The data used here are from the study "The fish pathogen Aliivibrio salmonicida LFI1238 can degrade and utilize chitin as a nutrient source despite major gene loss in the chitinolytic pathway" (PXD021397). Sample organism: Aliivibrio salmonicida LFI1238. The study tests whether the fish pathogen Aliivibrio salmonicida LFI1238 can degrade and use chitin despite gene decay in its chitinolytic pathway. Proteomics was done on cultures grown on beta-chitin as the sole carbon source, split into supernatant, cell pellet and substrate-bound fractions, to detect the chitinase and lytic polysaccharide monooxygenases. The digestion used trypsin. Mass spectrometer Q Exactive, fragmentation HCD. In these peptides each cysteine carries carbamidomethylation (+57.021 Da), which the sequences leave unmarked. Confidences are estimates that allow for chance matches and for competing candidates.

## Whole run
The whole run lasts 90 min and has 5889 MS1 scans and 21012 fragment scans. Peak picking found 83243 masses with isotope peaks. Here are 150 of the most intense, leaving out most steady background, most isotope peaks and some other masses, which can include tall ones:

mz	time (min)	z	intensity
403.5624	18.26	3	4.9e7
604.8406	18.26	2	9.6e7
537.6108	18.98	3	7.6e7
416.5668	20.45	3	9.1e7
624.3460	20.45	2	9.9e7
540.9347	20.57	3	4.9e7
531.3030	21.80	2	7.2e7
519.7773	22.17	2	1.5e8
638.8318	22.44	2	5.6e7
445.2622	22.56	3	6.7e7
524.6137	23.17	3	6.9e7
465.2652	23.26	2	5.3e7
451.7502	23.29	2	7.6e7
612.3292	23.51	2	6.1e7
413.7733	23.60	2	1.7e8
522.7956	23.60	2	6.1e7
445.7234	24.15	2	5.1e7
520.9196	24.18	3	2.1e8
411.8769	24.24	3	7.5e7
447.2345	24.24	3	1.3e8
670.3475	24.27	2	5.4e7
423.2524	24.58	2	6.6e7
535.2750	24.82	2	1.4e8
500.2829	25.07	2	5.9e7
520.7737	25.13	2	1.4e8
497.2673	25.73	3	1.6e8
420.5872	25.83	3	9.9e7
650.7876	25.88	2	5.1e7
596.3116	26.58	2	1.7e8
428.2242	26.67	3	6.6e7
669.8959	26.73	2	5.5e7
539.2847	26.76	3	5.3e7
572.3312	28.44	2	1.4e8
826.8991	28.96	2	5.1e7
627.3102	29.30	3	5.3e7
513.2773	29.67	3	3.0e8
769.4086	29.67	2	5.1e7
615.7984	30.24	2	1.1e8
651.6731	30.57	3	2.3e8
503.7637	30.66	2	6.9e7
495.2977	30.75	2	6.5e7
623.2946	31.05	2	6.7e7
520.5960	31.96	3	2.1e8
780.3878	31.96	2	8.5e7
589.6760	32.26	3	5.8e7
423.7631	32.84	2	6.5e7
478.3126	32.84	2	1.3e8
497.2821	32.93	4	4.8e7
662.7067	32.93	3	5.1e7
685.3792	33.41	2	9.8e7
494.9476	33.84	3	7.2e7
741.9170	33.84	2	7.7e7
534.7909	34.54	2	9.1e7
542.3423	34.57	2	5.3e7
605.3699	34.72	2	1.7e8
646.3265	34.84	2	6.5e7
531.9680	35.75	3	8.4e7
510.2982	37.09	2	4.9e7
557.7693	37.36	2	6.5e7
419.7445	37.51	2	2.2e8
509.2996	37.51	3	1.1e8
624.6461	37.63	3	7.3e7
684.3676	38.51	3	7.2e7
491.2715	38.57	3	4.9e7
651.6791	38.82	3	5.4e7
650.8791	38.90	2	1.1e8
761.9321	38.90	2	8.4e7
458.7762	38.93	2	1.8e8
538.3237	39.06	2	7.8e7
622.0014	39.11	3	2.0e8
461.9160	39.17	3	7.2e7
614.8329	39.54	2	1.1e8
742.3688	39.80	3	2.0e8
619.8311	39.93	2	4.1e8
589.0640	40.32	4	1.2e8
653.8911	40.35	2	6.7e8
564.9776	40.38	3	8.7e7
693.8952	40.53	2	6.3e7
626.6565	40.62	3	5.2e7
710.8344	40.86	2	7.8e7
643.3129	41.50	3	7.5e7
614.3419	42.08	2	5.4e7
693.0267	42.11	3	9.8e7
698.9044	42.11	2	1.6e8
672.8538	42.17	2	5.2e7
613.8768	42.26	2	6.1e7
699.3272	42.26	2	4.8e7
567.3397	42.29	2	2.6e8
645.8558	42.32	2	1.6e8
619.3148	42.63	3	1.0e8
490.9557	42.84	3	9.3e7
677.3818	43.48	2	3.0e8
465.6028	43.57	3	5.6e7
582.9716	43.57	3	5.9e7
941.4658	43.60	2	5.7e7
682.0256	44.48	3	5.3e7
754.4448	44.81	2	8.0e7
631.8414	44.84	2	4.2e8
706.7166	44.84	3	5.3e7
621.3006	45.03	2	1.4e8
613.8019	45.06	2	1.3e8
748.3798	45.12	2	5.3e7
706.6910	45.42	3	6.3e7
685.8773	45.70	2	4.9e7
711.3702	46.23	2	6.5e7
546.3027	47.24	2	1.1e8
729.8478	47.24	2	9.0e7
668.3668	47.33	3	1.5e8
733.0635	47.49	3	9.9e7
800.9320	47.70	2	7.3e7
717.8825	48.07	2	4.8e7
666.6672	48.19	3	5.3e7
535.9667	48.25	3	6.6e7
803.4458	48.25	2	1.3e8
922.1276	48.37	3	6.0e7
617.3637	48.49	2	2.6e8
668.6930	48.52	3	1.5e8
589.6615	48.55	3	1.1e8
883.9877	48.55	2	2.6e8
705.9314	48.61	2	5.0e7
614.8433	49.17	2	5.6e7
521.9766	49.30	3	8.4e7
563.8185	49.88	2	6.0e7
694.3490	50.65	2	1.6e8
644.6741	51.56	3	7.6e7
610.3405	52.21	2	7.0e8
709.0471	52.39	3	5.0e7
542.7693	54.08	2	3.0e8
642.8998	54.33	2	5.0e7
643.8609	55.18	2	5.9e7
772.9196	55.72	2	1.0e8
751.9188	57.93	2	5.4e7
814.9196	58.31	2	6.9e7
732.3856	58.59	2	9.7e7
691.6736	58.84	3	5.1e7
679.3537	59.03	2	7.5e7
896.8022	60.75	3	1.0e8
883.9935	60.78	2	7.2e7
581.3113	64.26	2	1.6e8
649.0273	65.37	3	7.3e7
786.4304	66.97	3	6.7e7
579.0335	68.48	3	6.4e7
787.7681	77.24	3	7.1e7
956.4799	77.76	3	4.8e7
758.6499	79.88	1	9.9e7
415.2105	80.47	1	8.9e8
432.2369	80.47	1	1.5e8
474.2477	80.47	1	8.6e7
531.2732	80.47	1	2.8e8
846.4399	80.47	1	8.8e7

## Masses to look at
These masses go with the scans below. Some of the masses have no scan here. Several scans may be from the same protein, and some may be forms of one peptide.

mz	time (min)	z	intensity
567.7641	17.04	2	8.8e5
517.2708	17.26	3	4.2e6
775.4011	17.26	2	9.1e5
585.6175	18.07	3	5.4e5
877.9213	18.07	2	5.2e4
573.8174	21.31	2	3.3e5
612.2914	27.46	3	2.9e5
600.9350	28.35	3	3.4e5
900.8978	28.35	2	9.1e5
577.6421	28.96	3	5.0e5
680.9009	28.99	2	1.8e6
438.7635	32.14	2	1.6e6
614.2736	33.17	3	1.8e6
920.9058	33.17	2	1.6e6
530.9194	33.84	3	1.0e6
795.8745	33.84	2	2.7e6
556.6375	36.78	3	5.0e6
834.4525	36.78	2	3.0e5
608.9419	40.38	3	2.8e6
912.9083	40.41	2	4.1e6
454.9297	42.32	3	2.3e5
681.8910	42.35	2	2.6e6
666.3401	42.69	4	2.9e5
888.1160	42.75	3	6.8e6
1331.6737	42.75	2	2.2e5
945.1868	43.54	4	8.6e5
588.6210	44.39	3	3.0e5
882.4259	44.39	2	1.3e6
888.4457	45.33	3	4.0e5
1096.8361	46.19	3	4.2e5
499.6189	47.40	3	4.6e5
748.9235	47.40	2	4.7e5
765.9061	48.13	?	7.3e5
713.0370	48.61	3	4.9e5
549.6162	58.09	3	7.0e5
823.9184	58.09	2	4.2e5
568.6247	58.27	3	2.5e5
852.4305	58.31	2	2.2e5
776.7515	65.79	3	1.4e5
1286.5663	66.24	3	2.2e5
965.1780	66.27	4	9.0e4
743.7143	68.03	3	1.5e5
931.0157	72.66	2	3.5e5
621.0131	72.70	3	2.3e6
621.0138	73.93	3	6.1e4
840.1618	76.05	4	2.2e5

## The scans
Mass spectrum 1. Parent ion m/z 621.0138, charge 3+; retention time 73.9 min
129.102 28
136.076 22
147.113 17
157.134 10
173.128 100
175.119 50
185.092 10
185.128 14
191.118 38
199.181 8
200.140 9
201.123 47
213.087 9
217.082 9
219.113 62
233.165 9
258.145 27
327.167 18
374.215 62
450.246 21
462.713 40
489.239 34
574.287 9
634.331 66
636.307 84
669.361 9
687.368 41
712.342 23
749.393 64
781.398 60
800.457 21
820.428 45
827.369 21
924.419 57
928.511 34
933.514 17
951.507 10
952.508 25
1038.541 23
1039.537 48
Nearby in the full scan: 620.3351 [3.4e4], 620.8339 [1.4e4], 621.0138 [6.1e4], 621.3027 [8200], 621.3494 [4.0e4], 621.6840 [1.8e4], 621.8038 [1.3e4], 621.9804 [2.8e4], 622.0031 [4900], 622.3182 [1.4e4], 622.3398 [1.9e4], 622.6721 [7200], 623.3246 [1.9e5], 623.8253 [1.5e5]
Marked peaks:
175.119 → y1
374.215 → y3
489.239 → y4
574.287 → b5
636.307 → y5
669.361 → b6-H2O
687.368 → b6
749.393 → y6
800.457 → b7
820.428 → y7
928.511 → b8
933.514 → y8
First choice: FPLSELLQIAIFDAQR
Confidence in the match: 99%
Source protein: Dual-action ribosomal maturation protein DarP (darP, B6EM95)

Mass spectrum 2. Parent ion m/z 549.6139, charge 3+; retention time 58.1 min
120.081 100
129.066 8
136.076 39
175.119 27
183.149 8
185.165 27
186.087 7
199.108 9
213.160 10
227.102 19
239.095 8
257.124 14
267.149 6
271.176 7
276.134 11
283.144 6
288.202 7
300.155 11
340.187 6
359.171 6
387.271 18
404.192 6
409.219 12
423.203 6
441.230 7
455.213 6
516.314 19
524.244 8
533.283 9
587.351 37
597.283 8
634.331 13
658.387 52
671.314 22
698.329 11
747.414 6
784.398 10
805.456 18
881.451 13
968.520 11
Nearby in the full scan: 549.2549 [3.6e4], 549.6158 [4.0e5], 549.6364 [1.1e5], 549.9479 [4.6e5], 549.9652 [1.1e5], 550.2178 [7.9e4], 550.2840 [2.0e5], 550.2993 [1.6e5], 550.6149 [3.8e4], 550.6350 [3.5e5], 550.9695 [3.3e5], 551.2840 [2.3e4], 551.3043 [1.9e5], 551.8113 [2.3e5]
Marked peaks:
120.081 → Imm-F
129.066 → b2
136.076 → Imm-Y
175.119 → y1
185.165 → VL-CO internal
186.087 → GQ internal
213.160 → VL internal
257.124 → b3
271.176 → y2-NH3
276.134 → QF internal
288.202 → y2
300.155 → AEV internal
387.271 → y3
404.192 → b4
423.203 → QFF internal
516.314 → y4
587.351 → y5
658.387 → y6
805.456 → y7
968.520 → y8
First choice: AGQFFQYFAAEVLR
Confidence in the match: 99%
Source protein: Aldehyde dehydrogenase (VSAL_I0877, B6EHY3)

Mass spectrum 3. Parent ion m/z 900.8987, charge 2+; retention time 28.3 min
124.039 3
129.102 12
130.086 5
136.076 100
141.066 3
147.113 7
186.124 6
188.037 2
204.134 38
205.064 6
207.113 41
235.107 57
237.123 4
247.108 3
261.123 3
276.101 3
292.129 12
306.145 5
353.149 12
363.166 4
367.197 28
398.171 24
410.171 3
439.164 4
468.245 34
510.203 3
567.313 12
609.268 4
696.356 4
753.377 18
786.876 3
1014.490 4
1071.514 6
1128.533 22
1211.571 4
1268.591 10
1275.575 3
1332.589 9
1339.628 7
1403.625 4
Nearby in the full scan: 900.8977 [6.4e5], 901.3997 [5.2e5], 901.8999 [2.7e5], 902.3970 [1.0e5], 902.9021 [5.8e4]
Marked peaks:
129.102 → y1-H2O
130.086 → y1-NH3
136.076 → Imm-Y
147.113 → y1
186.124 → y2-H2O
204.134 → y2
205.064 → GM(ox) internal
207.113 → a2
235.107 → b2
276.101 → AGM(ox) internal
292.129 → YAG internal
306.145 → AYA internal
363.166 → AYAG internal
367.197 → y3
398.171 → b3
439.164 → YAGM(ox) internal
468.245 → y4
567.313 → y5
609.268 → b6-CH4SO
696.356 → y6
753.377 → y7
1014.490 → y9
1071.514 → y10
1128.533 → y11
1211.571 → y12-CH4SO
1268.591 → y13-CH4SO
1275.575 → y12
1332.589 → y13
1339.628 → y14-CH4SO
1403.625 → y14
First choice: YAYAGM(ox)GGNFGEVTYGK
Confidence in the match: 99%
Source protein: Major outer membrane protein OmpU (ompU, B6END2)

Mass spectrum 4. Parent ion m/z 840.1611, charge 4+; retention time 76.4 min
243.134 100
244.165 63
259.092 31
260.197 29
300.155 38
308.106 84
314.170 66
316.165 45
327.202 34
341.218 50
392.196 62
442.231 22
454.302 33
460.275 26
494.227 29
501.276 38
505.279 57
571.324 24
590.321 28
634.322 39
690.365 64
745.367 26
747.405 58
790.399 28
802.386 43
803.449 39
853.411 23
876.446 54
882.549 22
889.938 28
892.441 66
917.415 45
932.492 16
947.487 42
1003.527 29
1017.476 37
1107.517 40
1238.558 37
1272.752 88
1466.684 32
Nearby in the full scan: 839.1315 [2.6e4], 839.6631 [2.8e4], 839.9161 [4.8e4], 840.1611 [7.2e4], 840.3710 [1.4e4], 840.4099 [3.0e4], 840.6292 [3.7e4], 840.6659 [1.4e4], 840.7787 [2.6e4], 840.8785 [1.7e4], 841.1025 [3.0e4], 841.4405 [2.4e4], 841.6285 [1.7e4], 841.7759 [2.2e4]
Marked peaks: none
First choice: not identified

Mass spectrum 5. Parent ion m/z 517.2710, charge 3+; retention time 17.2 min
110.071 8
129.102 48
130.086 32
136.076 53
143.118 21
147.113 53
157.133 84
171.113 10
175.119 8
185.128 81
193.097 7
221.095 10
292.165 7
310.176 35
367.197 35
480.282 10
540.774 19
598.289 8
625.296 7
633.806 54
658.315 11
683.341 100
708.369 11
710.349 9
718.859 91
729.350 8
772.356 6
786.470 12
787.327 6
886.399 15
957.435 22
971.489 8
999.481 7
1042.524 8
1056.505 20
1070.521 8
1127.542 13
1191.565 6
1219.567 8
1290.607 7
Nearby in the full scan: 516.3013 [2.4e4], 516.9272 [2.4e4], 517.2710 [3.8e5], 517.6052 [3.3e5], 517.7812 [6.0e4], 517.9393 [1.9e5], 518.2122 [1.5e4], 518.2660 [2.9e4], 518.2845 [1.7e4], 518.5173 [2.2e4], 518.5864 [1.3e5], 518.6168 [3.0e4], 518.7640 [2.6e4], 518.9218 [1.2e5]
Marked peaks:
129.102 → y1-H2O
130.086 → y1-NH3
136.076 → Imm-Y
143.118 → AV-CO internal
147.113 → y1
157.133 → a2
171.113 → AV internal
185.128 → b2
292.165 → y2-H2O
310.176 → y2
367.197 → y3
480.282 → y4
540.774 → y9++
598.289 → y10++
625.296 → y11-NH3++
633.806 → y11++
683.341 → y12++
708.369 → y6
710.349 → y13-NH3++
718.859 → y13++
1042.524 → a10
1070.521 → b10
First choice: IAVADRTDNNLGYK
Confidence in the match: 99%
Source protein: Major outer membrane protein OmpU (ompU, B6END2)

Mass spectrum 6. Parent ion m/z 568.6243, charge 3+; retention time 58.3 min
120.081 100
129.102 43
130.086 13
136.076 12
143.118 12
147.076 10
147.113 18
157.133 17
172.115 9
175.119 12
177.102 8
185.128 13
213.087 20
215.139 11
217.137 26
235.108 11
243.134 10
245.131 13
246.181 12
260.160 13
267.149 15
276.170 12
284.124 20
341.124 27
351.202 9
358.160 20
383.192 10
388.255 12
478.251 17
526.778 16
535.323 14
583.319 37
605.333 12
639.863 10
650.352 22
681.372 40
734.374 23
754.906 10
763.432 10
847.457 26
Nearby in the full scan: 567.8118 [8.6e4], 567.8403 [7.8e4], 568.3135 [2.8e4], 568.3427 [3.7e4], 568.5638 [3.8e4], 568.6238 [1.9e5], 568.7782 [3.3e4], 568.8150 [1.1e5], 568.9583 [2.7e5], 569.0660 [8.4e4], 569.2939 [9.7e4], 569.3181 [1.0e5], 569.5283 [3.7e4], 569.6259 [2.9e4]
Marked peaks:
129.102 → y1-H2O
130.086 → y1-NH3
147.113 → y1
217.137 → a2
245.131 → b2
246.181 → y2
605.333 → y5
734.374 → y6
847.457 → y7
First choice: MIETPDAVIEDLMVK
Confidence in the match: 90%
Source protein: Dual-action ribosomal maturation protein DarP (darP, B6EM95)

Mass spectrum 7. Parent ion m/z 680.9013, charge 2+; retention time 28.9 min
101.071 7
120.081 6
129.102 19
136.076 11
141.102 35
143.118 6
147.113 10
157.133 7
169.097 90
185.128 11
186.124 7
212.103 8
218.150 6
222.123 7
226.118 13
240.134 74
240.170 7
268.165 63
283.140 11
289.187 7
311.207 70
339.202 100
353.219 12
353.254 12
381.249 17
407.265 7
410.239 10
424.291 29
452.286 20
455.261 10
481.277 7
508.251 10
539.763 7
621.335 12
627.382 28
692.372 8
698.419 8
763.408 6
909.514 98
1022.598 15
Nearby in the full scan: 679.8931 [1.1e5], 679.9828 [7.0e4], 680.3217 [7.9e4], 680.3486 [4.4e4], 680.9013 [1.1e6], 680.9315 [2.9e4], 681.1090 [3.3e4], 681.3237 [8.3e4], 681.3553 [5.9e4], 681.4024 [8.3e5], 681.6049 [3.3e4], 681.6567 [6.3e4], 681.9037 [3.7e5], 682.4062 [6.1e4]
Marked peaks: none
First choice: unidentified

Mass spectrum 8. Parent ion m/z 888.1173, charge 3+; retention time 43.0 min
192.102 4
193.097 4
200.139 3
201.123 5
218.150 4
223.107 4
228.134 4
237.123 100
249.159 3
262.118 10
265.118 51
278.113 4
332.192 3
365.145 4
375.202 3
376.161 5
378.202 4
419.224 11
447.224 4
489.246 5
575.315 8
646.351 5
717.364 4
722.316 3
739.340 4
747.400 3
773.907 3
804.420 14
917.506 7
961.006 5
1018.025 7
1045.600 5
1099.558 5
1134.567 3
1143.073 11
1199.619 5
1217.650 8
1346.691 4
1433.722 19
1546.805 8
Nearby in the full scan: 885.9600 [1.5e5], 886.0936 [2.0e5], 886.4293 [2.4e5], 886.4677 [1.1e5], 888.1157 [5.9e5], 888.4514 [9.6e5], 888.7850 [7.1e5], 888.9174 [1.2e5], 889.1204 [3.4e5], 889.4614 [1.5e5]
Marked peaks:
200.139 → y2-H2O
201.123 → y2-NH3
218.150 → y2
228.134 → NL internal
237.123 → a2
262.118 → NF internal
265.118 → b2
278.113 → YN internal
332.192 → y3
365.145 → SYN internal
375.202 → FNL internal
376.161 → NFN internal
378.202 → b3
419.224 → y4
447.224 → b4-H2O
489.246 → NFNL internal
575.315 → y6
646.351 → y7
717.364 → y15++
747.400 → y8
773.907 → y16++
804.420 → y9
917.506 → y10
961.006 → y19++
1018.025 → y20++
1045.600 → y11
1099.558 → y21++
1134.567 → y22-NH3++
1143.073 → y22++
1199.619 → y23++
1217.650 → y13
1346.691 → y14
1433.722 → y15
1546.805 → y16
First choice: TYISYNFNLISEGDKLGTAGVSNAK
Confidence in the match: 99%
Source protein: Major outer membrane protein OmpU (ompU, B6END2)

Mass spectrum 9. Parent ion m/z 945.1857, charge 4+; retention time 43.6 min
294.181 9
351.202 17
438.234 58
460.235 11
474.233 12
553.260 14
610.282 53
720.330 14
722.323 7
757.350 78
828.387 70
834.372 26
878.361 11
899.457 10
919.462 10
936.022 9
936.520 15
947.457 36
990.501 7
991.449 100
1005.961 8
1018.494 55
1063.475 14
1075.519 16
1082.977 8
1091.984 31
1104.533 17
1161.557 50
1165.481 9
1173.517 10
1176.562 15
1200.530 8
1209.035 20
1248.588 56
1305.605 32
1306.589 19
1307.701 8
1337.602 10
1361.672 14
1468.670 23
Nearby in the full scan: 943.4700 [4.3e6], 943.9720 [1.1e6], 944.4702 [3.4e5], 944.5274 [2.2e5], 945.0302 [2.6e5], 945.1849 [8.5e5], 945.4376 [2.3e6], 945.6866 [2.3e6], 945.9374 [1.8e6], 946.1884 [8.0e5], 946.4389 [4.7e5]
Marked peaks:
294.181 → y2
351.202 → y3
438.234 → y4
474.233 → b8++
553.260 → y5
610.282 → y6
720.330 → b6
757.350 → y7
828.387 → y8
834.372 → b7
919.462 → a8
947.457 → b8
990.501 → a9
991.449 → y9
1005.961 → b18++
1018.494 → b9
1063.475 → b19++
1075.519 → b10
1082.977 → b20-H2O++
1091.984 → b20++
1104.533 → y10
1161.557 → y11
1173.517 → b21++
1176.562 → b11
1200.530 → b22-NH3++
1209.035 → b22++
1248.588 → y12
1305.605 → b12
1337.602 → b25++
1361.672 → y13
1468.670 → b13
First choice: FADRTENLAGTEYKDNGQDGYALSGIYAFGDSGFK
Confidence in the match: 99%
Source protein: Major outer membrane protein OmpU (ompU, B6END2)

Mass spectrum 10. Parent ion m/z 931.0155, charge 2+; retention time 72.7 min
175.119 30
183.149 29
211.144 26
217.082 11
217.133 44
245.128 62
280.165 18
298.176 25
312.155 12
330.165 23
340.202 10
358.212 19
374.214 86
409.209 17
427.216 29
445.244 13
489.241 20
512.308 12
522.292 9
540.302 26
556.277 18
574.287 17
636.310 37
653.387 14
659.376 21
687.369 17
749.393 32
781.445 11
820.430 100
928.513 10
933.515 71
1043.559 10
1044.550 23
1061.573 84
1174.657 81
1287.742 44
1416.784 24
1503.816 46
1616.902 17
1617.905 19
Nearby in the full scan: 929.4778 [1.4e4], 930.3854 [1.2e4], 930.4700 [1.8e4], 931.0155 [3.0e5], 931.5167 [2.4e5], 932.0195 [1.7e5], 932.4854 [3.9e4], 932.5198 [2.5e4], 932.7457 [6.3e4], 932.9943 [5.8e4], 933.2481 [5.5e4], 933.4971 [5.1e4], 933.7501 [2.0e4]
The same neutral mass as scan 1, at another charge. Shared peaks include scan 1's b8, y1, y3, y4, y5, y6, y7 and y8.
Marked peaks:
175.119 → y1
183.149 → PL-CO internal
211.144 → PL internal
217.082 → SE internal
217.133 → a2
245.128 → b2
280.165 → PLS-H2O internal
298.176 → PLS internal
312.155 → LSE-H2O internal
330.165 → LSE internal
340.202 → b3-H2O
358.212 → b3
374.214 → y3
427.216 → PLSE internal
445.244 → b4
489.241 → y4
540.302 → PLSEL internal
556.277 → b5-H2O
574.287 → b5
636.310 → y5
653.387 → PLSELL internal
659.376 → a6
687.369 → b6
749.393 → y6
820.430 → y7
928.513 → b8
933.515 → y8
1043.559 → y9-H2O
1044.550 → y9-NH3
1061.573 → y9
1174.657 → y10
1287.742 → y11
1416.784 → y12
1503.816 → y13
1616.902 → y14
1617.905 → y14 isotope
First choice: FPLSELLQIAIFDAQR
Confidence in the match: 99%
Source protein: Dual-action ribosomal maturation protein DarP (darP, B6EM95)

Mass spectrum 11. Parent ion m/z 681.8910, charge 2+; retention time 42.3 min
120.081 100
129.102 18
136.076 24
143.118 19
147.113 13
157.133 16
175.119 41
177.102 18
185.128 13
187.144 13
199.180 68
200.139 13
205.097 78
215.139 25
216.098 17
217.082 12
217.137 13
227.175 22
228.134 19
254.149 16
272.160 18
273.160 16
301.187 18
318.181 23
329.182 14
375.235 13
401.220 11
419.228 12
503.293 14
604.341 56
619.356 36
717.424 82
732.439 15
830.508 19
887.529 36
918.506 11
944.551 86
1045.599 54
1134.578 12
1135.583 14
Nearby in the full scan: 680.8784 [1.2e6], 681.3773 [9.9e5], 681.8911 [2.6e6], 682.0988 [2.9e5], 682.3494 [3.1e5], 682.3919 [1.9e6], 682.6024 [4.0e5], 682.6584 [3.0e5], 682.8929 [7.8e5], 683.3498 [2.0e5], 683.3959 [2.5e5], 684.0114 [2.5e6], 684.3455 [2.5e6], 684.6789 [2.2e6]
Marked peaks:
120.081 → Imm-F
175.119 → y1
177.102 → a2
187.144 → LT-CO internal
199.180 → II-CO internal
205.097 → b2
215.139 → LT internal
216.098 → QS internal
227.175 → II internal
228.134 → GGI internal
254.149 → GLT-H2O internal
272.160 → GLT internal
318.181 → b3
329.182 → QSL internal
375.235 → y3
401.220 → b4-H2O
419.228 → b4
503.293 → y4
604.341 → y5
717.424 → y6
830.508 → y7
887.529 → y8
944.551 → y9
1045.599 → y10
First choice: FGLTGGIITQSLR
Confidence in the match: 99%
Source protein: Aldehyde dehydrogenase (VSAL_I0877, B6EHY3)

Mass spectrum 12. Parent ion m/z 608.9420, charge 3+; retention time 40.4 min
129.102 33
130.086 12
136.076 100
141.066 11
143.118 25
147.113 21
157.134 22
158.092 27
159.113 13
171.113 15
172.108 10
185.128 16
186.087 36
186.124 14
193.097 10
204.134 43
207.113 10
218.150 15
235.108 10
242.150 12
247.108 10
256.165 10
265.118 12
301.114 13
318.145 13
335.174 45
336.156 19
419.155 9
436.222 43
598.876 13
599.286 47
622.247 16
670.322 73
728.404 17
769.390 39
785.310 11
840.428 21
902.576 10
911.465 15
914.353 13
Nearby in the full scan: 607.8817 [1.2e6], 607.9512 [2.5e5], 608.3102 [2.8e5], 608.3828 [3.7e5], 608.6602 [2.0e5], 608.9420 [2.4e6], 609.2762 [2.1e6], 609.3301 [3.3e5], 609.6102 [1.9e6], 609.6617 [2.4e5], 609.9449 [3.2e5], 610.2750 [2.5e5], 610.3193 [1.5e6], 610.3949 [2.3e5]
Marked peaks:
129.102 → y1-H2O
130.086 → y1-NH3
136.076 → Imm-Y
143.118 → AV-CO internal
147.113 → y1
158.092 → a2
171.113 → AV internal
186.087 → b2
186.124 → y2-H2O
204.134 → y2
207.113 → AY-CO internal
235.108 → AY internal
242.150 → AAV internal
247.108 → YT-H2O internal
265.118 → YT internal
301.114 → b3
318.145 → y3-NH3
335.174 → y3
336.156 → AYT internal
436.222 → y4
599.286 → y5
622.247 → b6
670.322 → y6
769.390 → y7
785.310 → b7
840.428 → y8
911.465 → y9
914.353 → b8
First choice: NADYTGYEAAVAYTMGK
Confidence in the match: 99%
Source protein: Major outer membrane protein OmpU (ompU, B6END2)

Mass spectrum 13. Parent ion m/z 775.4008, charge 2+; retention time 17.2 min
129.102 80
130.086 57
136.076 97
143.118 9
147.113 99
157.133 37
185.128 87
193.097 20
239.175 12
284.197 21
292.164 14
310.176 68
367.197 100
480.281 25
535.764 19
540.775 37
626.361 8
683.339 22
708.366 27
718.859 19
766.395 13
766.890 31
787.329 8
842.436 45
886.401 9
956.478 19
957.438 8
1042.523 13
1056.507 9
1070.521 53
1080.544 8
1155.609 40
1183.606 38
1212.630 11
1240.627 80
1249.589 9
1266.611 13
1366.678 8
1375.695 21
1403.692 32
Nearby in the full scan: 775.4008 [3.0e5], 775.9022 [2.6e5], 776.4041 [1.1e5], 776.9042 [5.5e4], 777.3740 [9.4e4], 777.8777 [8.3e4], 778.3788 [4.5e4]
Same neutral mass as scan 5, at another charge and at about the same time. Recurring here: that scan's y1, y2, y3, y4, y6, y9++, y12++ and y13++.
Marked peaks:
129.102 → y1-H2O
130.086 → y1-NH3
136.076 → Imm-Y
147.113 → y1
157.133 → a2
185.128 → b2
284.197 → b3
292.164 → y2-H2O
310.176 → y2
367.197 → y3
480.281 → y4
535.764 → b10++
540.775 → y9++
626.361 → b6
683.339 → y12++
708.366 → y6
718.859 → y13++
766.395 → p-H2O++
766.890 → p-NH3++
842.436 → b8
956.478 → b9
1042.523 → a10
1070.521 → b10
1080.544 → y9
1155.609 → a11
1183.606 → b11
1212.630 → a12
1240.627 → b12
1249.589 → y11-NH3
1266.611 → y11
1375.695 → a13
1403.692 → b13
First choice: IAVADRTDNNLGYK
Confidence in the match: 99%
Source protein: Major outer membrane protein OmpU (ompU, B6END2)

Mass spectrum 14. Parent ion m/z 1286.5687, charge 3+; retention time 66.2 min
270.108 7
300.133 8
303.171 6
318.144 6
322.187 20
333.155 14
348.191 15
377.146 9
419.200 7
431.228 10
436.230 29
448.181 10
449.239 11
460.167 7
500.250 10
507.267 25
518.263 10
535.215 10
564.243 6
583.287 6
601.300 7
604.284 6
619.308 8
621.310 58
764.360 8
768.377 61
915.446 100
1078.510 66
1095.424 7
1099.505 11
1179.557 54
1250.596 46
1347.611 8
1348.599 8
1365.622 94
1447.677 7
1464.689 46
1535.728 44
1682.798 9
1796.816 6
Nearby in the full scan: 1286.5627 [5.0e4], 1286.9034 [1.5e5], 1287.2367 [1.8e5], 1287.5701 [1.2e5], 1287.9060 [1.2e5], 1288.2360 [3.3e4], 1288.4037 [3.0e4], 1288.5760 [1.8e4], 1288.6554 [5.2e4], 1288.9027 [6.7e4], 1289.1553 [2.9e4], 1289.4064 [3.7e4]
Marked peaks:
322.187 → y2
333.155 → NFA internal
348.191 → b3
377.146 → DNF internal
419.200 → y3-NH3
431.228 → b4-H2O
436.230 → y3
448.181 → ADNF internal
449.239 → b4
460.167 → ETND internal
507.267 → y4
518.263 → b5-H2O
604.284 → y5-NH3
619.308 → b6-H2O
621.310 → y5
768.377 → y6
915.446 → y7
1078.510 → y8
1099.505 → b10
1179.557 → y9
1250.596 → y10
1347.611 → y11-H2O
1348.599 → y11-NH3
1365.622 → y11
1464.689 → y12
1535.728 → y13
1682.798 → y14
First choice: TVFTSTYNNAETNDETSADNFAVDATYFFNANFR
Confidence in the match: 99%
Source protein: Major outer membrane protein OmpU (ompU, B6END2)

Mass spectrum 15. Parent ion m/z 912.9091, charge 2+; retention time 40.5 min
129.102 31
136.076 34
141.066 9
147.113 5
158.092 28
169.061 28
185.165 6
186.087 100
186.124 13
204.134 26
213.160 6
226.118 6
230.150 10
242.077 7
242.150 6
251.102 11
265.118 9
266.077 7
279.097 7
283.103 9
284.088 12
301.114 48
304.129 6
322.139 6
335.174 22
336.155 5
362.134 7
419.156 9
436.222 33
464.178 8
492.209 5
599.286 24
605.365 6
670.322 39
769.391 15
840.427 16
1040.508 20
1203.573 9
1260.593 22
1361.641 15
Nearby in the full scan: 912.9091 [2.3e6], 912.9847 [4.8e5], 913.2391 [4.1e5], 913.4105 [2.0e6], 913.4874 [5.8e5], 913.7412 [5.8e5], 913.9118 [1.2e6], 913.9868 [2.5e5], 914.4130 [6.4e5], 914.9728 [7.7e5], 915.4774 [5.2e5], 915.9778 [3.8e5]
Same neutral mass as scan 12, in a different charge state and at about the same time. The peaks in common include that scan's y1, y2, y3, y4, y5, y6, y7 and y8.
Marked peaks:
129.102 → y1-H2O
136.076 → Imm-Y
147.113 → y1
158.092 → a2
169.061 → b2-NH3
186.087 → b2
186.124 → y2-H2O
204.134 → y2
242.150 → AAV internal
251.102 → DY-CO internal
265.118 → YT internal
279.097 → DY internal
283.103 → b3-H2O
284.088 → b3-NH3
301.114 → b3
304.129 → YTG-H2O internal
322.139 → YTG internal
335.174 → y3
336.155 → AYT internal
436.222 → y4
464.178 → b4
599.286 → y5
670.322 → y6
769.391 → y7
840.427 → y8
1040.508 → y10
1203.573 → y11
1260.593 → y12
1361.641 → y13
First choice: NADYTGYEAAVAYTMGK
Confidence in the match: 99%
Source protein: Major outer membrane protein OmpU (ompU, B6END2)

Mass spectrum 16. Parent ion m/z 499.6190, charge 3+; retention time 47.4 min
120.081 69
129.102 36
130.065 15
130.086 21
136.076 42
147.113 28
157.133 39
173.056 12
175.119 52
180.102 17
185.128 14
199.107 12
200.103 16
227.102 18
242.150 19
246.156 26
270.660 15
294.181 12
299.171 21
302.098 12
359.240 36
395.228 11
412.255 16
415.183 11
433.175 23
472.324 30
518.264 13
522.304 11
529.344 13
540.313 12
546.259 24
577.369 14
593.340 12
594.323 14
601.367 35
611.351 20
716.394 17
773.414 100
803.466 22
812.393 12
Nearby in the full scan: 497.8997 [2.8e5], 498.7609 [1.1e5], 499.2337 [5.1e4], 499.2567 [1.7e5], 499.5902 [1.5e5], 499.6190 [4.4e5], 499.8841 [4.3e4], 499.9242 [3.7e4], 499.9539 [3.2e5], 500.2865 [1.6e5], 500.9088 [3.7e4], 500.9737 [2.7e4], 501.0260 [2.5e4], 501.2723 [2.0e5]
Marked peaks:
157.133 → AI-CO internal
173.056 → GD internal
175.119 → y1
185.128 → AI internal
200.103 → b2
242.150 → LQ internal
246.156 → y2
299.171 → b3
302.098 → GDE internal
359.240 → y3
395.228 → b4-NH3
412.255 → b4
415.183 → IGDE internal
472.324 → y4
522.304 → b5-H2O
540.313 → b5
593.340 → b6-H2O
594.323 → b6-NH3
601.367 → y5
611.351 → b6
716.394 → y6
773.414 → y7
First choice: QAVLQAIGDELIAR
Confidence in the match: 99%
Source protein: Aldehyde dehydrogenase (VSAL_I0877, B6EHY3)

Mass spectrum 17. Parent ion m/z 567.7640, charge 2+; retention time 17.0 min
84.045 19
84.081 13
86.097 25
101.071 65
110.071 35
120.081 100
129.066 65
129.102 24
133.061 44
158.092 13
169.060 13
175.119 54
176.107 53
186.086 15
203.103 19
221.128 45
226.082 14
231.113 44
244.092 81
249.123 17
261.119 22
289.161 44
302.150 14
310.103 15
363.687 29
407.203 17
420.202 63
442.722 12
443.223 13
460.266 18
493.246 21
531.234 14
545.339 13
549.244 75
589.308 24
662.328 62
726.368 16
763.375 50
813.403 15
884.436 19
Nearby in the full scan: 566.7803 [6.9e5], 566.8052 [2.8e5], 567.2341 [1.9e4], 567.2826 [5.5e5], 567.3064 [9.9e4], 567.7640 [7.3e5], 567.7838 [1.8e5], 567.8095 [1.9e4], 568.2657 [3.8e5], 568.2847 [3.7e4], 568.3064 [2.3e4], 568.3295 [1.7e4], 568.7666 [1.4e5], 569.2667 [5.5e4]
Marked peaks:
84.045 → Imm-E-H2O
86.097 → Imm-L/I
101.071 → a2
129.066 → b2
158.092 → y1-NH3
175.119 → y1
226.082 → b3-H2O
244.092 → b3
289.161 → y3
420.202 → y4
531.234 → y5-H2O
549.244 → y5
662.328 → y6
763.375 → y7
First choice: GADQTLEMGGR
Confidence in the match: 99%
Source protein: Major outer membrane protein OmpU (ompU, B6END2)

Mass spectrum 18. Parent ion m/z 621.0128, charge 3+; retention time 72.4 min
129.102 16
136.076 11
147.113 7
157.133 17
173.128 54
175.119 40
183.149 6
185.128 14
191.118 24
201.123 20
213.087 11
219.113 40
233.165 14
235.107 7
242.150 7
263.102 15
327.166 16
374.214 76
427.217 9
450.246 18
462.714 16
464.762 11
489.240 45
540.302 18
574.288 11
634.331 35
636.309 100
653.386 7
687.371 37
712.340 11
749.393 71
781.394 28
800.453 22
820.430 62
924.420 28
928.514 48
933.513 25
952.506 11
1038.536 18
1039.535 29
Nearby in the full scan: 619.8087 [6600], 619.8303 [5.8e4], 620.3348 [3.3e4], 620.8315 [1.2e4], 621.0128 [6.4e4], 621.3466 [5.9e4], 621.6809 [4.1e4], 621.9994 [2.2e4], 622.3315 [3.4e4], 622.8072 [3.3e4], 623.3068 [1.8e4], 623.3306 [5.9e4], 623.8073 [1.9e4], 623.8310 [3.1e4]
The same neutral mass as scan 10, at another charge and at about the same time. The peaks in common include that scan's b8, y1, y3, y4, y5, y6, y7 and y8.
Marked peaks:
157.133 → IA-CO internal
173.128 → LS-CO internal
175.119 → y1
185.128 → IA internal
201.123 → LS internal
235.107 → FD-CO internal
242.150 → LQ internal
263.102 → FD internal
374.214 → y3
427.217 → PLSE internal
489.240 → y4
540.302 → PLSEL internal
574.288 → b5
636.309 → y5
653.386 → PLSELL internal
687.371 → b6
749.393 → y6
800.453 → b7
820.430 → y7
928.514 → b8
933.513 → y8
First choice: FPLSELLQIAIFDAQR
Confidence in the match: 99%
Source protein: Dual-action ribosomal maturation protein DarP (darP, B6EM95)

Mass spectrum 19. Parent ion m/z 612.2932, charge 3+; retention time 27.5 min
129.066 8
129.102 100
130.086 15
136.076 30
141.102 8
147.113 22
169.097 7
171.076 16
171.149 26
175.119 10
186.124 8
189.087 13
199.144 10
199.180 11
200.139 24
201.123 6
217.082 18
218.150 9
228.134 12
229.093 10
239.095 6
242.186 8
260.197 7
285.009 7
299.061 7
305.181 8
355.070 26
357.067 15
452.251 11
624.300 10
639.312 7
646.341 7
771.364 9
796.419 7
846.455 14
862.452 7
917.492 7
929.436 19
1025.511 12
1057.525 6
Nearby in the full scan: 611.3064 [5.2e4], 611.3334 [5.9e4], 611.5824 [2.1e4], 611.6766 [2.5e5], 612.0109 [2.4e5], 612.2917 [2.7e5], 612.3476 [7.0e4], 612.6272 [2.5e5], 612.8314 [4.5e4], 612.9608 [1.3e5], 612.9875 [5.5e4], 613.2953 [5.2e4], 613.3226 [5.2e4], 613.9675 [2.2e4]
Marked peaks:
129.102 → y1-H2O
130.086 → y1-NH3
136.076 → Imm-Y
147.113 → y1
189.087 → a2
200.139 → y2-H2O
201.123 → y2-NH3
217.082 → b2
218.150 → y2
305.181 → y3
452.251 → y4
624.300 → y6
639.312 → y12++
771.364 → y7
929.436 → y9
1057.525 → y10
First choice: TDNNLGYKGTFGDFSAK
Confidence in the match: 99%
Source protein: Major outer membrane protein OmpU (ompU, B6END2)

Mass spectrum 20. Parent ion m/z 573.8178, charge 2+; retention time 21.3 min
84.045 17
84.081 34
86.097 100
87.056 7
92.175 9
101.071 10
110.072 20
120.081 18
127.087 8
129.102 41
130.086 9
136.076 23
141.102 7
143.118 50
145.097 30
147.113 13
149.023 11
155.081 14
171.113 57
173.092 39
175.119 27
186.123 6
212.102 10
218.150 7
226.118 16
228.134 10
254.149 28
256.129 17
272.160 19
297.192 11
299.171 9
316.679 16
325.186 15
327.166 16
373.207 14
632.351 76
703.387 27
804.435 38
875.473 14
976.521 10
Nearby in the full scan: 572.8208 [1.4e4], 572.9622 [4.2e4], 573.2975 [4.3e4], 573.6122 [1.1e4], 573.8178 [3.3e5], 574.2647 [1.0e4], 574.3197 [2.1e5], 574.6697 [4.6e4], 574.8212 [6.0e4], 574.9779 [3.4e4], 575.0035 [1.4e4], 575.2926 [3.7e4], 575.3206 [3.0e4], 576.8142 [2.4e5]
Marked peaks:
87.056 → Imm-N
120.081 → Imm-F
143.118 → a2
145.097 → AT-CO internal
155.081 → AT-H2O internal
171.113 → b2
173.092 → AT internal
175.119 → y1
212.102 → PN internal
254.149 → b3-H2O
272.160 → b3
316.679 → y5++
325.186 → b4-H2O
632.351 → y5
703.387 → y6
804.435 → y7
875.473 → y8
976.521 → y9
First choice: VATATAPNFVR
Confidence in the match: 99%
Source protein: Aldehyde dehydrogenase (VSAL_I0877, B6EHY3)

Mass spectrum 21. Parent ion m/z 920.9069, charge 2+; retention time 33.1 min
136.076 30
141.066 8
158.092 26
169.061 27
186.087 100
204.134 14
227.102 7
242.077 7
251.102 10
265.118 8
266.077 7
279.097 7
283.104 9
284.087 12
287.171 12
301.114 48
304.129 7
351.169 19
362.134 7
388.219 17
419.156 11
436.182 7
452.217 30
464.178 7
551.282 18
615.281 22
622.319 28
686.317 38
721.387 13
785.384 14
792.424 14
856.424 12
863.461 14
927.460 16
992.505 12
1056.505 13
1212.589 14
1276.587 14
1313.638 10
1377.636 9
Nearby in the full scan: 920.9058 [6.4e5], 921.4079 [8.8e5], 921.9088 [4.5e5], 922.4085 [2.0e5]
Against scan 12, the neutral mass is about 16.00 Da heavier. The peaks in common include scan 12's b2, b3 and y2. Moved by the same mass: that scan's y3 to 351.169, y4 to 452.217, y5 to 615.281, y6 to 686.317, y7 to 785.384.
Marked peaks:
136.076 → Imm-Y
158.092 → a2
169.061 → b2-NH3
186.087 → b2
204.134 → y2
251.102 → DY-CO internal
265.118 → YT internal
279.097 → DY internal
283.104 → b3-H2O
284.087 → b3-NH3
287.171 → y3-CH4SO
301.114 → b3
351.169 → y3
388.219 → y4-CH4SO
436.182 → a4
452.217 → y4
464.178 → b4
551.282 → y5-CH4SO
615.281 → y5
622.319 → y6-CH4SO
686.317 → y6
721.387 → y7-CH4SO
785.384 → y7
792.424 → y8-CH4SO
856.424 → y8
863.461 → y9-CH4SO
927.460 → y9
992.505 → y10-CH4SO
1056.505 → y10
1212.589 → y12-CH4SO
1276.587 → y12
1313.638 → y13-CH4SO
1377.636 → y13
First choice: NADYTGYEAAVAYTM(ox)GK
Confidence in the match: 99%
Source protein: Major outer membrane protein OmpU (ompU, B6END2)

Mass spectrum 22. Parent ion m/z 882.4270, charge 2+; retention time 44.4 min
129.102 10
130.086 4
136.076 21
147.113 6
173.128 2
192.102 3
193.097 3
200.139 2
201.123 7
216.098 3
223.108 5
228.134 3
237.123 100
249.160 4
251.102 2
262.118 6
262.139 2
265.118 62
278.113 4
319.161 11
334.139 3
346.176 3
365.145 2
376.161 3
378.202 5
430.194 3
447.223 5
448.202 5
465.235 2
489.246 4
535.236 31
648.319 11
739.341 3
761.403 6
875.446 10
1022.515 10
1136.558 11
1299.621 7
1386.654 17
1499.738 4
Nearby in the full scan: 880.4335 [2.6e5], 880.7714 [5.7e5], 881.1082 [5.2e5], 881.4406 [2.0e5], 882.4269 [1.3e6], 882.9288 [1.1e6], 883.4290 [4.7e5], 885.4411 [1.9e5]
Compared with scan 8, this peptide measures about 898.49 Da lighter. The peaks in common include scan 8's b2 and b3. Moved by the same mass: scan 8's y11 to 147.113 (y1 here), y13 to 319.161 (y3 here), y14 to 448.202 (y4 here), y15 to 535.236 (y5 here), y16 to 648.319 (y6 here).
Marked peaks:
129.102 → y1-H2O
130.086 → y1-NH3
136.076 → Imm-Y
147.113 → y1
173.128 → IS-CO internal
200.139 → NL-CO internal
201.123 → IS internal
223.108 → SY-CO internal
228.134 → NL internal
237.123 → a2
251.102 → SY internal
262.118 → NF internal
262.139 → y2
265.118 → b2
278.113 → YN internal
319.161 → y3
365.145 → SYN internal
376.161 → NFN internal
378.202 → b3
430.194 → y4-H2O
447.223 → b4-H2O
448.202 → y4
465.235 → b4
489.246 → NFNL internal
535.236 → y5
648.319 → y6
761.403 → y7
875.446 → y8
1022.515 → y9
1136.558 → y10
1299.621 → y11
1386.654 → y12
1499.738 → y13
First choice: TYISYNFNLISEGDK
Confidence in the match: 99%
Source protein: Major outer membrane protein OmpU (ompU, B6END2)

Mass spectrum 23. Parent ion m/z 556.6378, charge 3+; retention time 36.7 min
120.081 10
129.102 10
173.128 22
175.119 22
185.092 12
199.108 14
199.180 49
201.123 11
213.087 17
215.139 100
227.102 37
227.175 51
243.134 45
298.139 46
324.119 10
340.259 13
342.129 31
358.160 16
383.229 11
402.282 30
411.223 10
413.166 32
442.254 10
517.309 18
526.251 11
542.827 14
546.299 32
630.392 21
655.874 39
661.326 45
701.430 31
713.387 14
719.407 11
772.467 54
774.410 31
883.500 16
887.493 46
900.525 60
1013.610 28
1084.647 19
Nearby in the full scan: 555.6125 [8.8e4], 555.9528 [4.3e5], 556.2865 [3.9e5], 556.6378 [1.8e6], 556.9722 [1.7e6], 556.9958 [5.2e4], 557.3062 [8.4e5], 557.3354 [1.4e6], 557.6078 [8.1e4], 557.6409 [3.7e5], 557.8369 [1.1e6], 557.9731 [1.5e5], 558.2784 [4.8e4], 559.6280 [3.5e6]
Marked peaks:
175.119 → y1
185.092 → DP-CO internal
199.108 → PE-CO internal
213.087 → DP internal
215.139 → a2
227.102 → PE internal
243.134 → b2
298.139 → PEA internal
324.119 → EDP-H2O internal
342.129 → EDP internal
358.160 → b3
402.282 → y3
411.223 → PEAI internal
413.166 → DPEA internal
442.254 → y8-NH3++
517.309 → y4
542.827 → y10++
630.392 → y5
655.874 → y12++
701.430 → y6
713.387 → y13++
772.467 → y7
883.500 → y8-NH3
900.525 → y8
1013.610 → y9
1084.647 → y10
First choice: LEDPEAIQAALDKVR
Confidence in the match: 99%
Source protein: Dual-action ribosomal maturation protein DarP (darP, B6EM95)
Probable second peptide in the scan: ILLIDGGGSLR [z=2] - b2 227.175, b3 340.259, y6 546.299, y7 661.326, y8 774.410, y9 887.493

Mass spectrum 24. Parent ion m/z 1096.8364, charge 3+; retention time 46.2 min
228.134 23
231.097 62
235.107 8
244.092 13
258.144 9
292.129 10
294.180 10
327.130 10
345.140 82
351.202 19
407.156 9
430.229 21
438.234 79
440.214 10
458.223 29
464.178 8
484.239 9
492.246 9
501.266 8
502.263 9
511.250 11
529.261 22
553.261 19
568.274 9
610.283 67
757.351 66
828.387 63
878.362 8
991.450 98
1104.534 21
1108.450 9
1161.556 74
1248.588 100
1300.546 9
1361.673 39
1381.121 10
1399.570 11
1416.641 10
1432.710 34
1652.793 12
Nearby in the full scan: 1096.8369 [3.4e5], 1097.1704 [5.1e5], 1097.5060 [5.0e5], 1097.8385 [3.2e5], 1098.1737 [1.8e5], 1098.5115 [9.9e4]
Against scan 9, the neutral mass is about 489.23 Da lighter. The peaks in common include scan 9's y6, y7, y8, y9, y10, y11, y12 and y13. Moved by the same mass: scan 9's b6 to 231.097 (b2 here), b7 to 345.140 (b3 here), b8 to 458.223 (b4 here), b9 to 529.261 (b5 here).
Marked peaks:
228.134 → NL internal
231.097 → b2
235.107 → YA internal
244.092 → EN internal
258.144 → LSG internal
292.129 → GYA internal
294.180 → y2
327.130 → b3-H2O
345.140 → b3
351.202 → y3
407.156 → DGYA internal
430.229 → a4
438.234 → y4
440.214 → b4-H2O
458.223 → b4
464.178 → QDGY internal
501.266 → a5
511.250 → b5-H2O
529.261 → b5
553.261 → y5
568.274 → b6-H2O
610.283 → y6
757.351 → y7
828.387 → y8
991.450 → y9
1104.534 → y10
1161.556 → y11
1248.588 → y12
1361.673 → y13
1432.710 → y14
1652.793 → y16
First choice: TENLAGTEYKDNGQDGYALSGIYAFGDSGFK
Confidence in the match: 99%
Source protein: Major outer membrane protein OmpU (ompU, B6END2)

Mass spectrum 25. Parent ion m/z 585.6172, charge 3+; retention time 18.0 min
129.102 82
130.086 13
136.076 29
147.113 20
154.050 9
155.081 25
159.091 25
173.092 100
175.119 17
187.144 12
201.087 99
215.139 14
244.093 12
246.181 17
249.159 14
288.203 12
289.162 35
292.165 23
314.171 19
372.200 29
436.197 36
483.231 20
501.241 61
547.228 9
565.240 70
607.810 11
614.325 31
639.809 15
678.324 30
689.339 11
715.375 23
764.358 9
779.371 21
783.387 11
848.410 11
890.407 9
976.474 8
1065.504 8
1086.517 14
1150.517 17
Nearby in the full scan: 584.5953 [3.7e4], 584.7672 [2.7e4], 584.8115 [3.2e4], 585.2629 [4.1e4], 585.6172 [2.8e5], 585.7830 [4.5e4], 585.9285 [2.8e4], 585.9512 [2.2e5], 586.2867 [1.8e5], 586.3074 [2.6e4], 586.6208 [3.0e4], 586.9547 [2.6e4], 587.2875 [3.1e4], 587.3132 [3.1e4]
Marked peaks:
136.076 → Imm-Y
173.092 → a2
175.119 → y1
187.144 → TL-CO internal
201.087 → b2
215.139 → TL internal
244.093 → DQ internal
289.162 → y3
292.165 → YK internal
314.171 → b3
372.200 → y4-CH4SO
436.197 → y4
501.241 → y5-CH4SO
547.228 → y5-H2O
565.240 → y5
607.810 → y12-CH4SO++
614.325 → y6-CH4SO
639.809 → y12++
678.324 → y6
715.375 → b7-H2O
779.371 → y7
848.410 → b8
890.407 → y8-NH3
976.474 → b9
1086.517 → y11-CH4SO
1150.517 → y11
First choice: AEIYKGADQTLEM(ox)GGR
Confidence in the match: 99%
Source protein: Major outer membrane protein OmpU (ompU, B6END2)

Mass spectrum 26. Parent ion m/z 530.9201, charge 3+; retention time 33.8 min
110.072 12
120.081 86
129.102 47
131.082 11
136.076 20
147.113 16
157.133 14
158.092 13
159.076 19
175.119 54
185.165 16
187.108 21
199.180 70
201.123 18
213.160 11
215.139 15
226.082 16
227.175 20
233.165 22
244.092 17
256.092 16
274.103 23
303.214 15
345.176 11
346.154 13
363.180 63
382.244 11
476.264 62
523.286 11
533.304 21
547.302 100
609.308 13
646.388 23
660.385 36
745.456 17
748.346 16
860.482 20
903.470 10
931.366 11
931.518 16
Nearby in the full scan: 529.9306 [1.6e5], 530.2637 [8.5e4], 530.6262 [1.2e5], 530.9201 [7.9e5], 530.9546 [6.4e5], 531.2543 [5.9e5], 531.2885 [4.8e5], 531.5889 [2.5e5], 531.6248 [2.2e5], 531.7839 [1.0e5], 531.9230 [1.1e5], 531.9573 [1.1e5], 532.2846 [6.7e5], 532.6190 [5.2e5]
Marked peaks:
131.082 → a2
158.092 → y1-NH3
159.076 → b2
175.119 → y1
226.082 → EN-H2O internal
244.092 → EN internal
256.092 → b3-H2O
274.103 → b3
346.154 → y3-NH3
363.180 → y3
476.264 → y4
547.302 → y5
660.385 → y6
903.470 → y8
931.366 → b9
First choice: ASDVDAENELALGMR
Confidence in the match: 99%
Source protein: Major outer membrane protein OmpU (ompU, B6END2)

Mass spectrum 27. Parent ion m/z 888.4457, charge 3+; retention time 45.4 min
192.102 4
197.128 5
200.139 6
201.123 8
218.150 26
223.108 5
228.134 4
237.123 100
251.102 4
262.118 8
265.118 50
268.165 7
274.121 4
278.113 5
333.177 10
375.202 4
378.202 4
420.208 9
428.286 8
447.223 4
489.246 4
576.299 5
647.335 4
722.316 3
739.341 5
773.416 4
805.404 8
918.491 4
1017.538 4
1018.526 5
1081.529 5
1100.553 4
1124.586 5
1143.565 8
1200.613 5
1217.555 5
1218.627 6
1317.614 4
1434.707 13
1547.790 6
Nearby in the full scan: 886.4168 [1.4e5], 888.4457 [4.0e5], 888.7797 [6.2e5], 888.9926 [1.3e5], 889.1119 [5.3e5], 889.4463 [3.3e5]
Relative to scan 8, this peptide measures about 0.99 Da heavier. Shared peaks include that scan's b2, b3 and y2. Shifted by that mass: that scan's y3 to 333.177, y4 to 420.208, y6 to 576.299, y7 to 647.335, y9 to 805.404.
Marked peaks:
200.139 → y2-H2O
201.123 → y2-NH3
218.150 → y2
223.108 → SY-CO internal
228.134 → NL internal
237.123 → a2
251.102 → SY internal
262.118 → NF internal
265.118 → b2
278.113 → YN internal
333.177 → y3
375.202 → FNL internal
378.202 → b3
420.208 → y4
447.223 → b4-H2O
489.246 → NFNL internal
576.299 → y6
647.335 → y7
805.404 → y9
918.491 → y10
1018.526 → y20++
1143.565 → y22++
1200.613 → y13-H2O
1218.627 → y13
1434.707 → y15
1547.790 → y16
First choice: TYISYNFNLISEGDKLGTAGVSN(deam)AK
Confidence in the match: 99%
Source protein: Major outer membrane protein OmpU (ompU, B6END2)

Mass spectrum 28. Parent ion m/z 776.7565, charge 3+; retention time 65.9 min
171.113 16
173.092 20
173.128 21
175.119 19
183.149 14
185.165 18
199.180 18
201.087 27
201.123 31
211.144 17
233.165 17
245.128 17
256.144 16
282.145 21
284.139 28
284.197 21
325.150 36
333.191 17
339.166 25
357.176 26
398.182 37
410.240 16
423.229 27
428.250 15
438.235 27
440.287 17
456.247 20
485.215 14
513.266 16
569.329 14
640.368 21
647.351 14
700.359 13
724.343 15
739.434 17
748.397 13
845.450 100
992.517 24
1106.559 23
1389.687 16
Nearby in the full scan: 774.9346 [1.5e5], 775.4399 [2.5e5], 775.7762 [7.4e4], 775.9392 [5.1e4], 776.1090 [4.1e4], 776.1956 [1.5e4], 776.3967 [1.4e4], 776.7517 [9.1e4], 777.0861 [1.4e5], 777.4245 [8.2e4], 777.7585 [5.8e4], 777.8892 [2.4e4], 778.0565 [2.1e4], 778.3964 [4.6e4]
Marked peaks:
171.113 → AV internal
173.092 → a2
173.128 → IS-CO internal
201.087 → b2
201.123 → IS internal
245.128 → FP internal
256.144 → PW-CO internal
282.145 → b3-H2O
284.139 → PW internal
284.197 → VIA internal
333.191 → y2
339.166 → b4-H2O
357.176 → b4
398.182 → PWN internal
423.229 → y8++
428.250 → a5
438.235 → b5-H2O
456.247 → b5
485.215 → SPWN internal
513.266 → PTATAA internal
569.329 → b6
640.368 → b7
647.351 → y6
739.434 → b8
748.397 → y7
845.450 → y8
992.517 → y9
1106.559 → y10
1389.687 → y12
First choice: EAVGVIAVISPWNFPTATAAWK
Confidence in the match: 90%
Source protein: Aldehyde dehydrogenase (VSAL_I0877, B6EHY3)

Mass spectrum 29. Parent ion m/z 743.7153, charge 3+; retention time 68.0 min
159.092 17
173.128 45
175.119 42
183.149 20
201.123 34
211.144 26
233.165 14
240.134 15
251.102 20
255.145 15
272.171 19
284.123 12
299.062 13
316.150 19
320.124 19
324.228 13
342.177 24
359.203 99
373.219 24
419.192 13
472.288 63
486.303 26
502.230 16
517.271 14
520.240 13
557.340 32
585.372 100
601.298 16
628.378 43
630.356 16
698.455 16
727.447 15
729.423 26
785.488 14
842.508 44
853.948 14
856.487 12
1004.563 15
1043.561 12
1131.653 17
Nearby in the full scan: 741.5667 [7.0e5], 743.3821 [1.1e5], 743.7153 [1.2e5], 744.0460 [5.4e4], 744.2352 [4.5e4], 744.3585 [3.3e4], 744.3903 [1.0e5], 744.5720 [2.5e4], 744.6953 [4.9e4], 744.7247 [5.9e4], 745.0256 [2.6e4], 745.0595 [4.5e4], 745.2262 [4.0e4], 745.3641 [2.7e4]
Marked peaks: none
First choice: no reliable match

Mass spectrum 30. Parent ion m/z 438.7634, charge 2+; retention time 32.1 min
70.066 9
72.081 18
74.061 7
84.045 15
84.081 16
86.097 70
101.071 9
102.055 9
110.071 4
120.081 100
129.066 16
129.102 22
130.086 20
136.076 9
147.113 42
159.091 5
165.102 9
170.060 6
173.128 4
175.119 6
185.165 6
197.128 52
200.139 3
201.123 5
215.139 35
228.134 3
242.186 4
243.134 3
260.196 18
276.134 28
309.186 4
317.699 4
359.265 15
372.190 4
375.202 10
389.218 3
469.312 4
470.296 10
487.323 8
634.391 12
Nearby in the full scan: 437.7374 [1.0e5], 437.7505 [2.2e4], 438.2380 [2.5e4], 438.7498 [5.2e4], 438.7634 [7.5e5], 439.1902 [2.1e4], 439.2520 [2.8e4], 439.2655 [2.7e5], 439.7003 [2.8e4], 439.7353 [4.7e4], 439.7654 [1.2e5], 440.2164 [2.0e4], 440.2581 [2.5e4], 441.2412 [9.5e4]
Marked peaks:
72.081 → Imm-V
84.045 → Imm-E-H2O
84.081 → Imm-K-NH3
86.097 → Imm-L/I
101.071 → Imm-Q
102.055 → a1
120.081 → Imm-F
129.102 → y1-H2O
130.086 → y1-NH3
147.113 → y1
200.139 → QV-CO internal
215.139 → a2
228.134 → QV internal
242.186 → y2-H2O
243.134 → b2
260.196 → y2
276.134 → FQ internal
309.186 → y5-NH3++
317.699 → y5++
359.265 → y3
372.190 → b3-H2O
375.202 → FQV internal
389.218 → IFQ internal
469.312 → y4-H2O
470.296 → y4-NH3
487.323 → y4
634.391 → y5
First choice: EIFQVLK
Confidence in the match: 99%
Source protein: Dual-action ribosomal maturation protein DarP (darP, B6EM95)

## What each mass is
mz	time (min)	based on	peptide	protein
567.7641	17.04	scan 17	GADQTLEMGGR	ompU
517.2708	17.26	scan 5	IAVADRTDNNLGYK	ompU
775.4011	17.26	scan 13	IAVADRTDNNLGYK	ompU
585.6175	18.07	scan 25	AEIYKGADQTLEM(ox)GGR	ompU
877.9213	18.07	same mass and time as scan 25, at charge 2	AEIYKGADQTLEM(ox)GGR	ompU
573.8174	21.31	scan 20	VATATAPNFVR	Aldehyde dehydrogenase (B6EHY3)
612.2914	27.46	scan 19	TDNNLGYKGTFGDFSAK	ompU
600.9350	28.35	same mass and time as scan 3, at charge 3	YAYAGM(ox)GGNFGEVTYGK	ompU
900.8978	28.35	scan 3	YAYAGM(ox)GGNFGEVTYGK	ompU
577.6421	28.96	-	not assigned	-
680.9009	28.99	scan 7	not assigned	-
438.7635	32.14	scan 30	EIFQVLK	darP
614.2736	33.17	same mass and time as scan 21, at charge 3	NADYTGYEAAVAYTM(ox)GK	ompU
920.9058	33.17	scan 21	NADYTGYEAAVAYTM(ox)GK	ompU
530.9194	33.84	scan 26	ASDVDAENELALGMR	ompU
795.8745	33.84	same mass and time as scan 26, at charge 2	ASDVDAENELALGMR	ompU
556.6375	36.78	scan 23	LEDPEAIQAALDKVR	darP
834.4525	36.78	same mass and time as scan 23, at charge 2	LEDPEAIQAALDKVR	darP
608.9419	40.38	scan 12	NADYTGYEAAVAYTMGK	ompU
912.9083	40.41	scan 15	NADYTGYEAAVAYTMGK	ompU
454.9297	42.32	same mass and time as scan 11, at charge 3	FGLTGGIITQSLR	Aldehyde dehydrogenase (B6EHY3)
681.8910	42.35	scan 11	FGLTGGIITQSLR	Aldehyde dehydrogenase (B6EHY3)
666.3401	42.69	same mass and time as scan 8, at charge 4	TYISYNFNLISEGDKLGTAGVSNAK	ompU
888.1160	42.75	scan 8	TYISYNFNLISEGDKLGTAGVSNAK	ompU
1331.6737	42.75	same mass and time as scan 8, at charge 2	TYISYNFNLISEGDKLGTAGVSNAK	ompU
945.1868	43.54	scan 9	FADRTENLAGTEYKDNGQDGYALSGIYAFGDSGFK	ompU
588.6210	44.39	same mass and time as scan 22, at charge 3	TYISYNFNLISEGDK	ompU
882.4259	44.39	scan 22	TYISYNFNLISEGDK	ompU
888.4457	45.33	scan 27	TYISYNFNLISEGDKLGTAGVSN(deam)AK	ompU
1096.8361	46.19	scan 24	TENLAGTEYKDNGQDGYALSGIYAFGDSGFK	ompU
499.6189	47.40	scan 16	QAVLQAIGDELIAR	Aldehyde dehydrogenase (B6EHY3)
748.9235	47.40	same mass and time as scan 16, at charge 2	QAVLQAIGDELIAR	Aldehyde dehydrogenase (B6EHY3)
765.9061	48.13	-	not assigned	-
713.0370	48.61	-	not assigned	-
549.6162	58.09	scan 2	AGQFFQYFAAEVLR	Aldehyde dehydrogenase (B6EHY3)
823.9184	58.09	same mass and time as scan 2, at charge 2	AGQFFQYFAAEVLR	Aldehyde dehydrogenase (B6EHY3)
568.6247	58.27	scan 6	MIETPDAVIEDLMVK	darP
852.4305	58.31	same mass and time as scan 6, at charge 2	MIETPDAVIEDLMVK	darP
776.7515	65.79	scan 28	EAVGVIAVISPWNFPTATAAWK	Aldehyde dehydrogenase (B6EHY3)
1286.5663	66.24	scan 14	TVFTSTYNNAETNDETSADNFAVDATYFFNANFR	ompU
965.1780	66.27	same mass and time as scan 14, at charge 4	TVFTSTYNNAETNDETSADNFAVDATYFFNANFR	ompU
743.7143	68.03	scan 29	not assigned	-
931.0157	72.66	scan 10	FPLSELLQIAIFDAQR	darP
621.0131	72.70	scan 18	FPLSELLQIAIFDAQR	darP
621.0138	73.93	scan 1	FPLSELLQIAIFDAQR	darP
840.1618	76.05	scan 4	not assigned	-

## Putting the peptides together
- Scans 1, 6, 10, 18, 23 and 30: 4 peptides of Dual-action ribosomal maturation protein DarP (darP, B6EM95). These scans cover residues 52-67, 86-100, 120-134 and 165-171 of its 179 residues.
- Scans 2, 11, 16, 20 and 28: 5 peptides of Aldehyde dehydrogenase (VSAL_I0877, B6EHY3). These scans cover residues 73-86, 112-125, 145-166, 241-251 and 414-426 of its 487 residues.
- Scans 3, 5, 8, 9, 12, 13, 14, 15, 17, 19, 21, 22, 24, 25, 26 and 27: 12 peptides of Major outer membrane protein OmpU (ompU, B6END2). These scans cover residues 22-37, 97-113, 139-161, 166-200 and 240-330 of its 333 residues.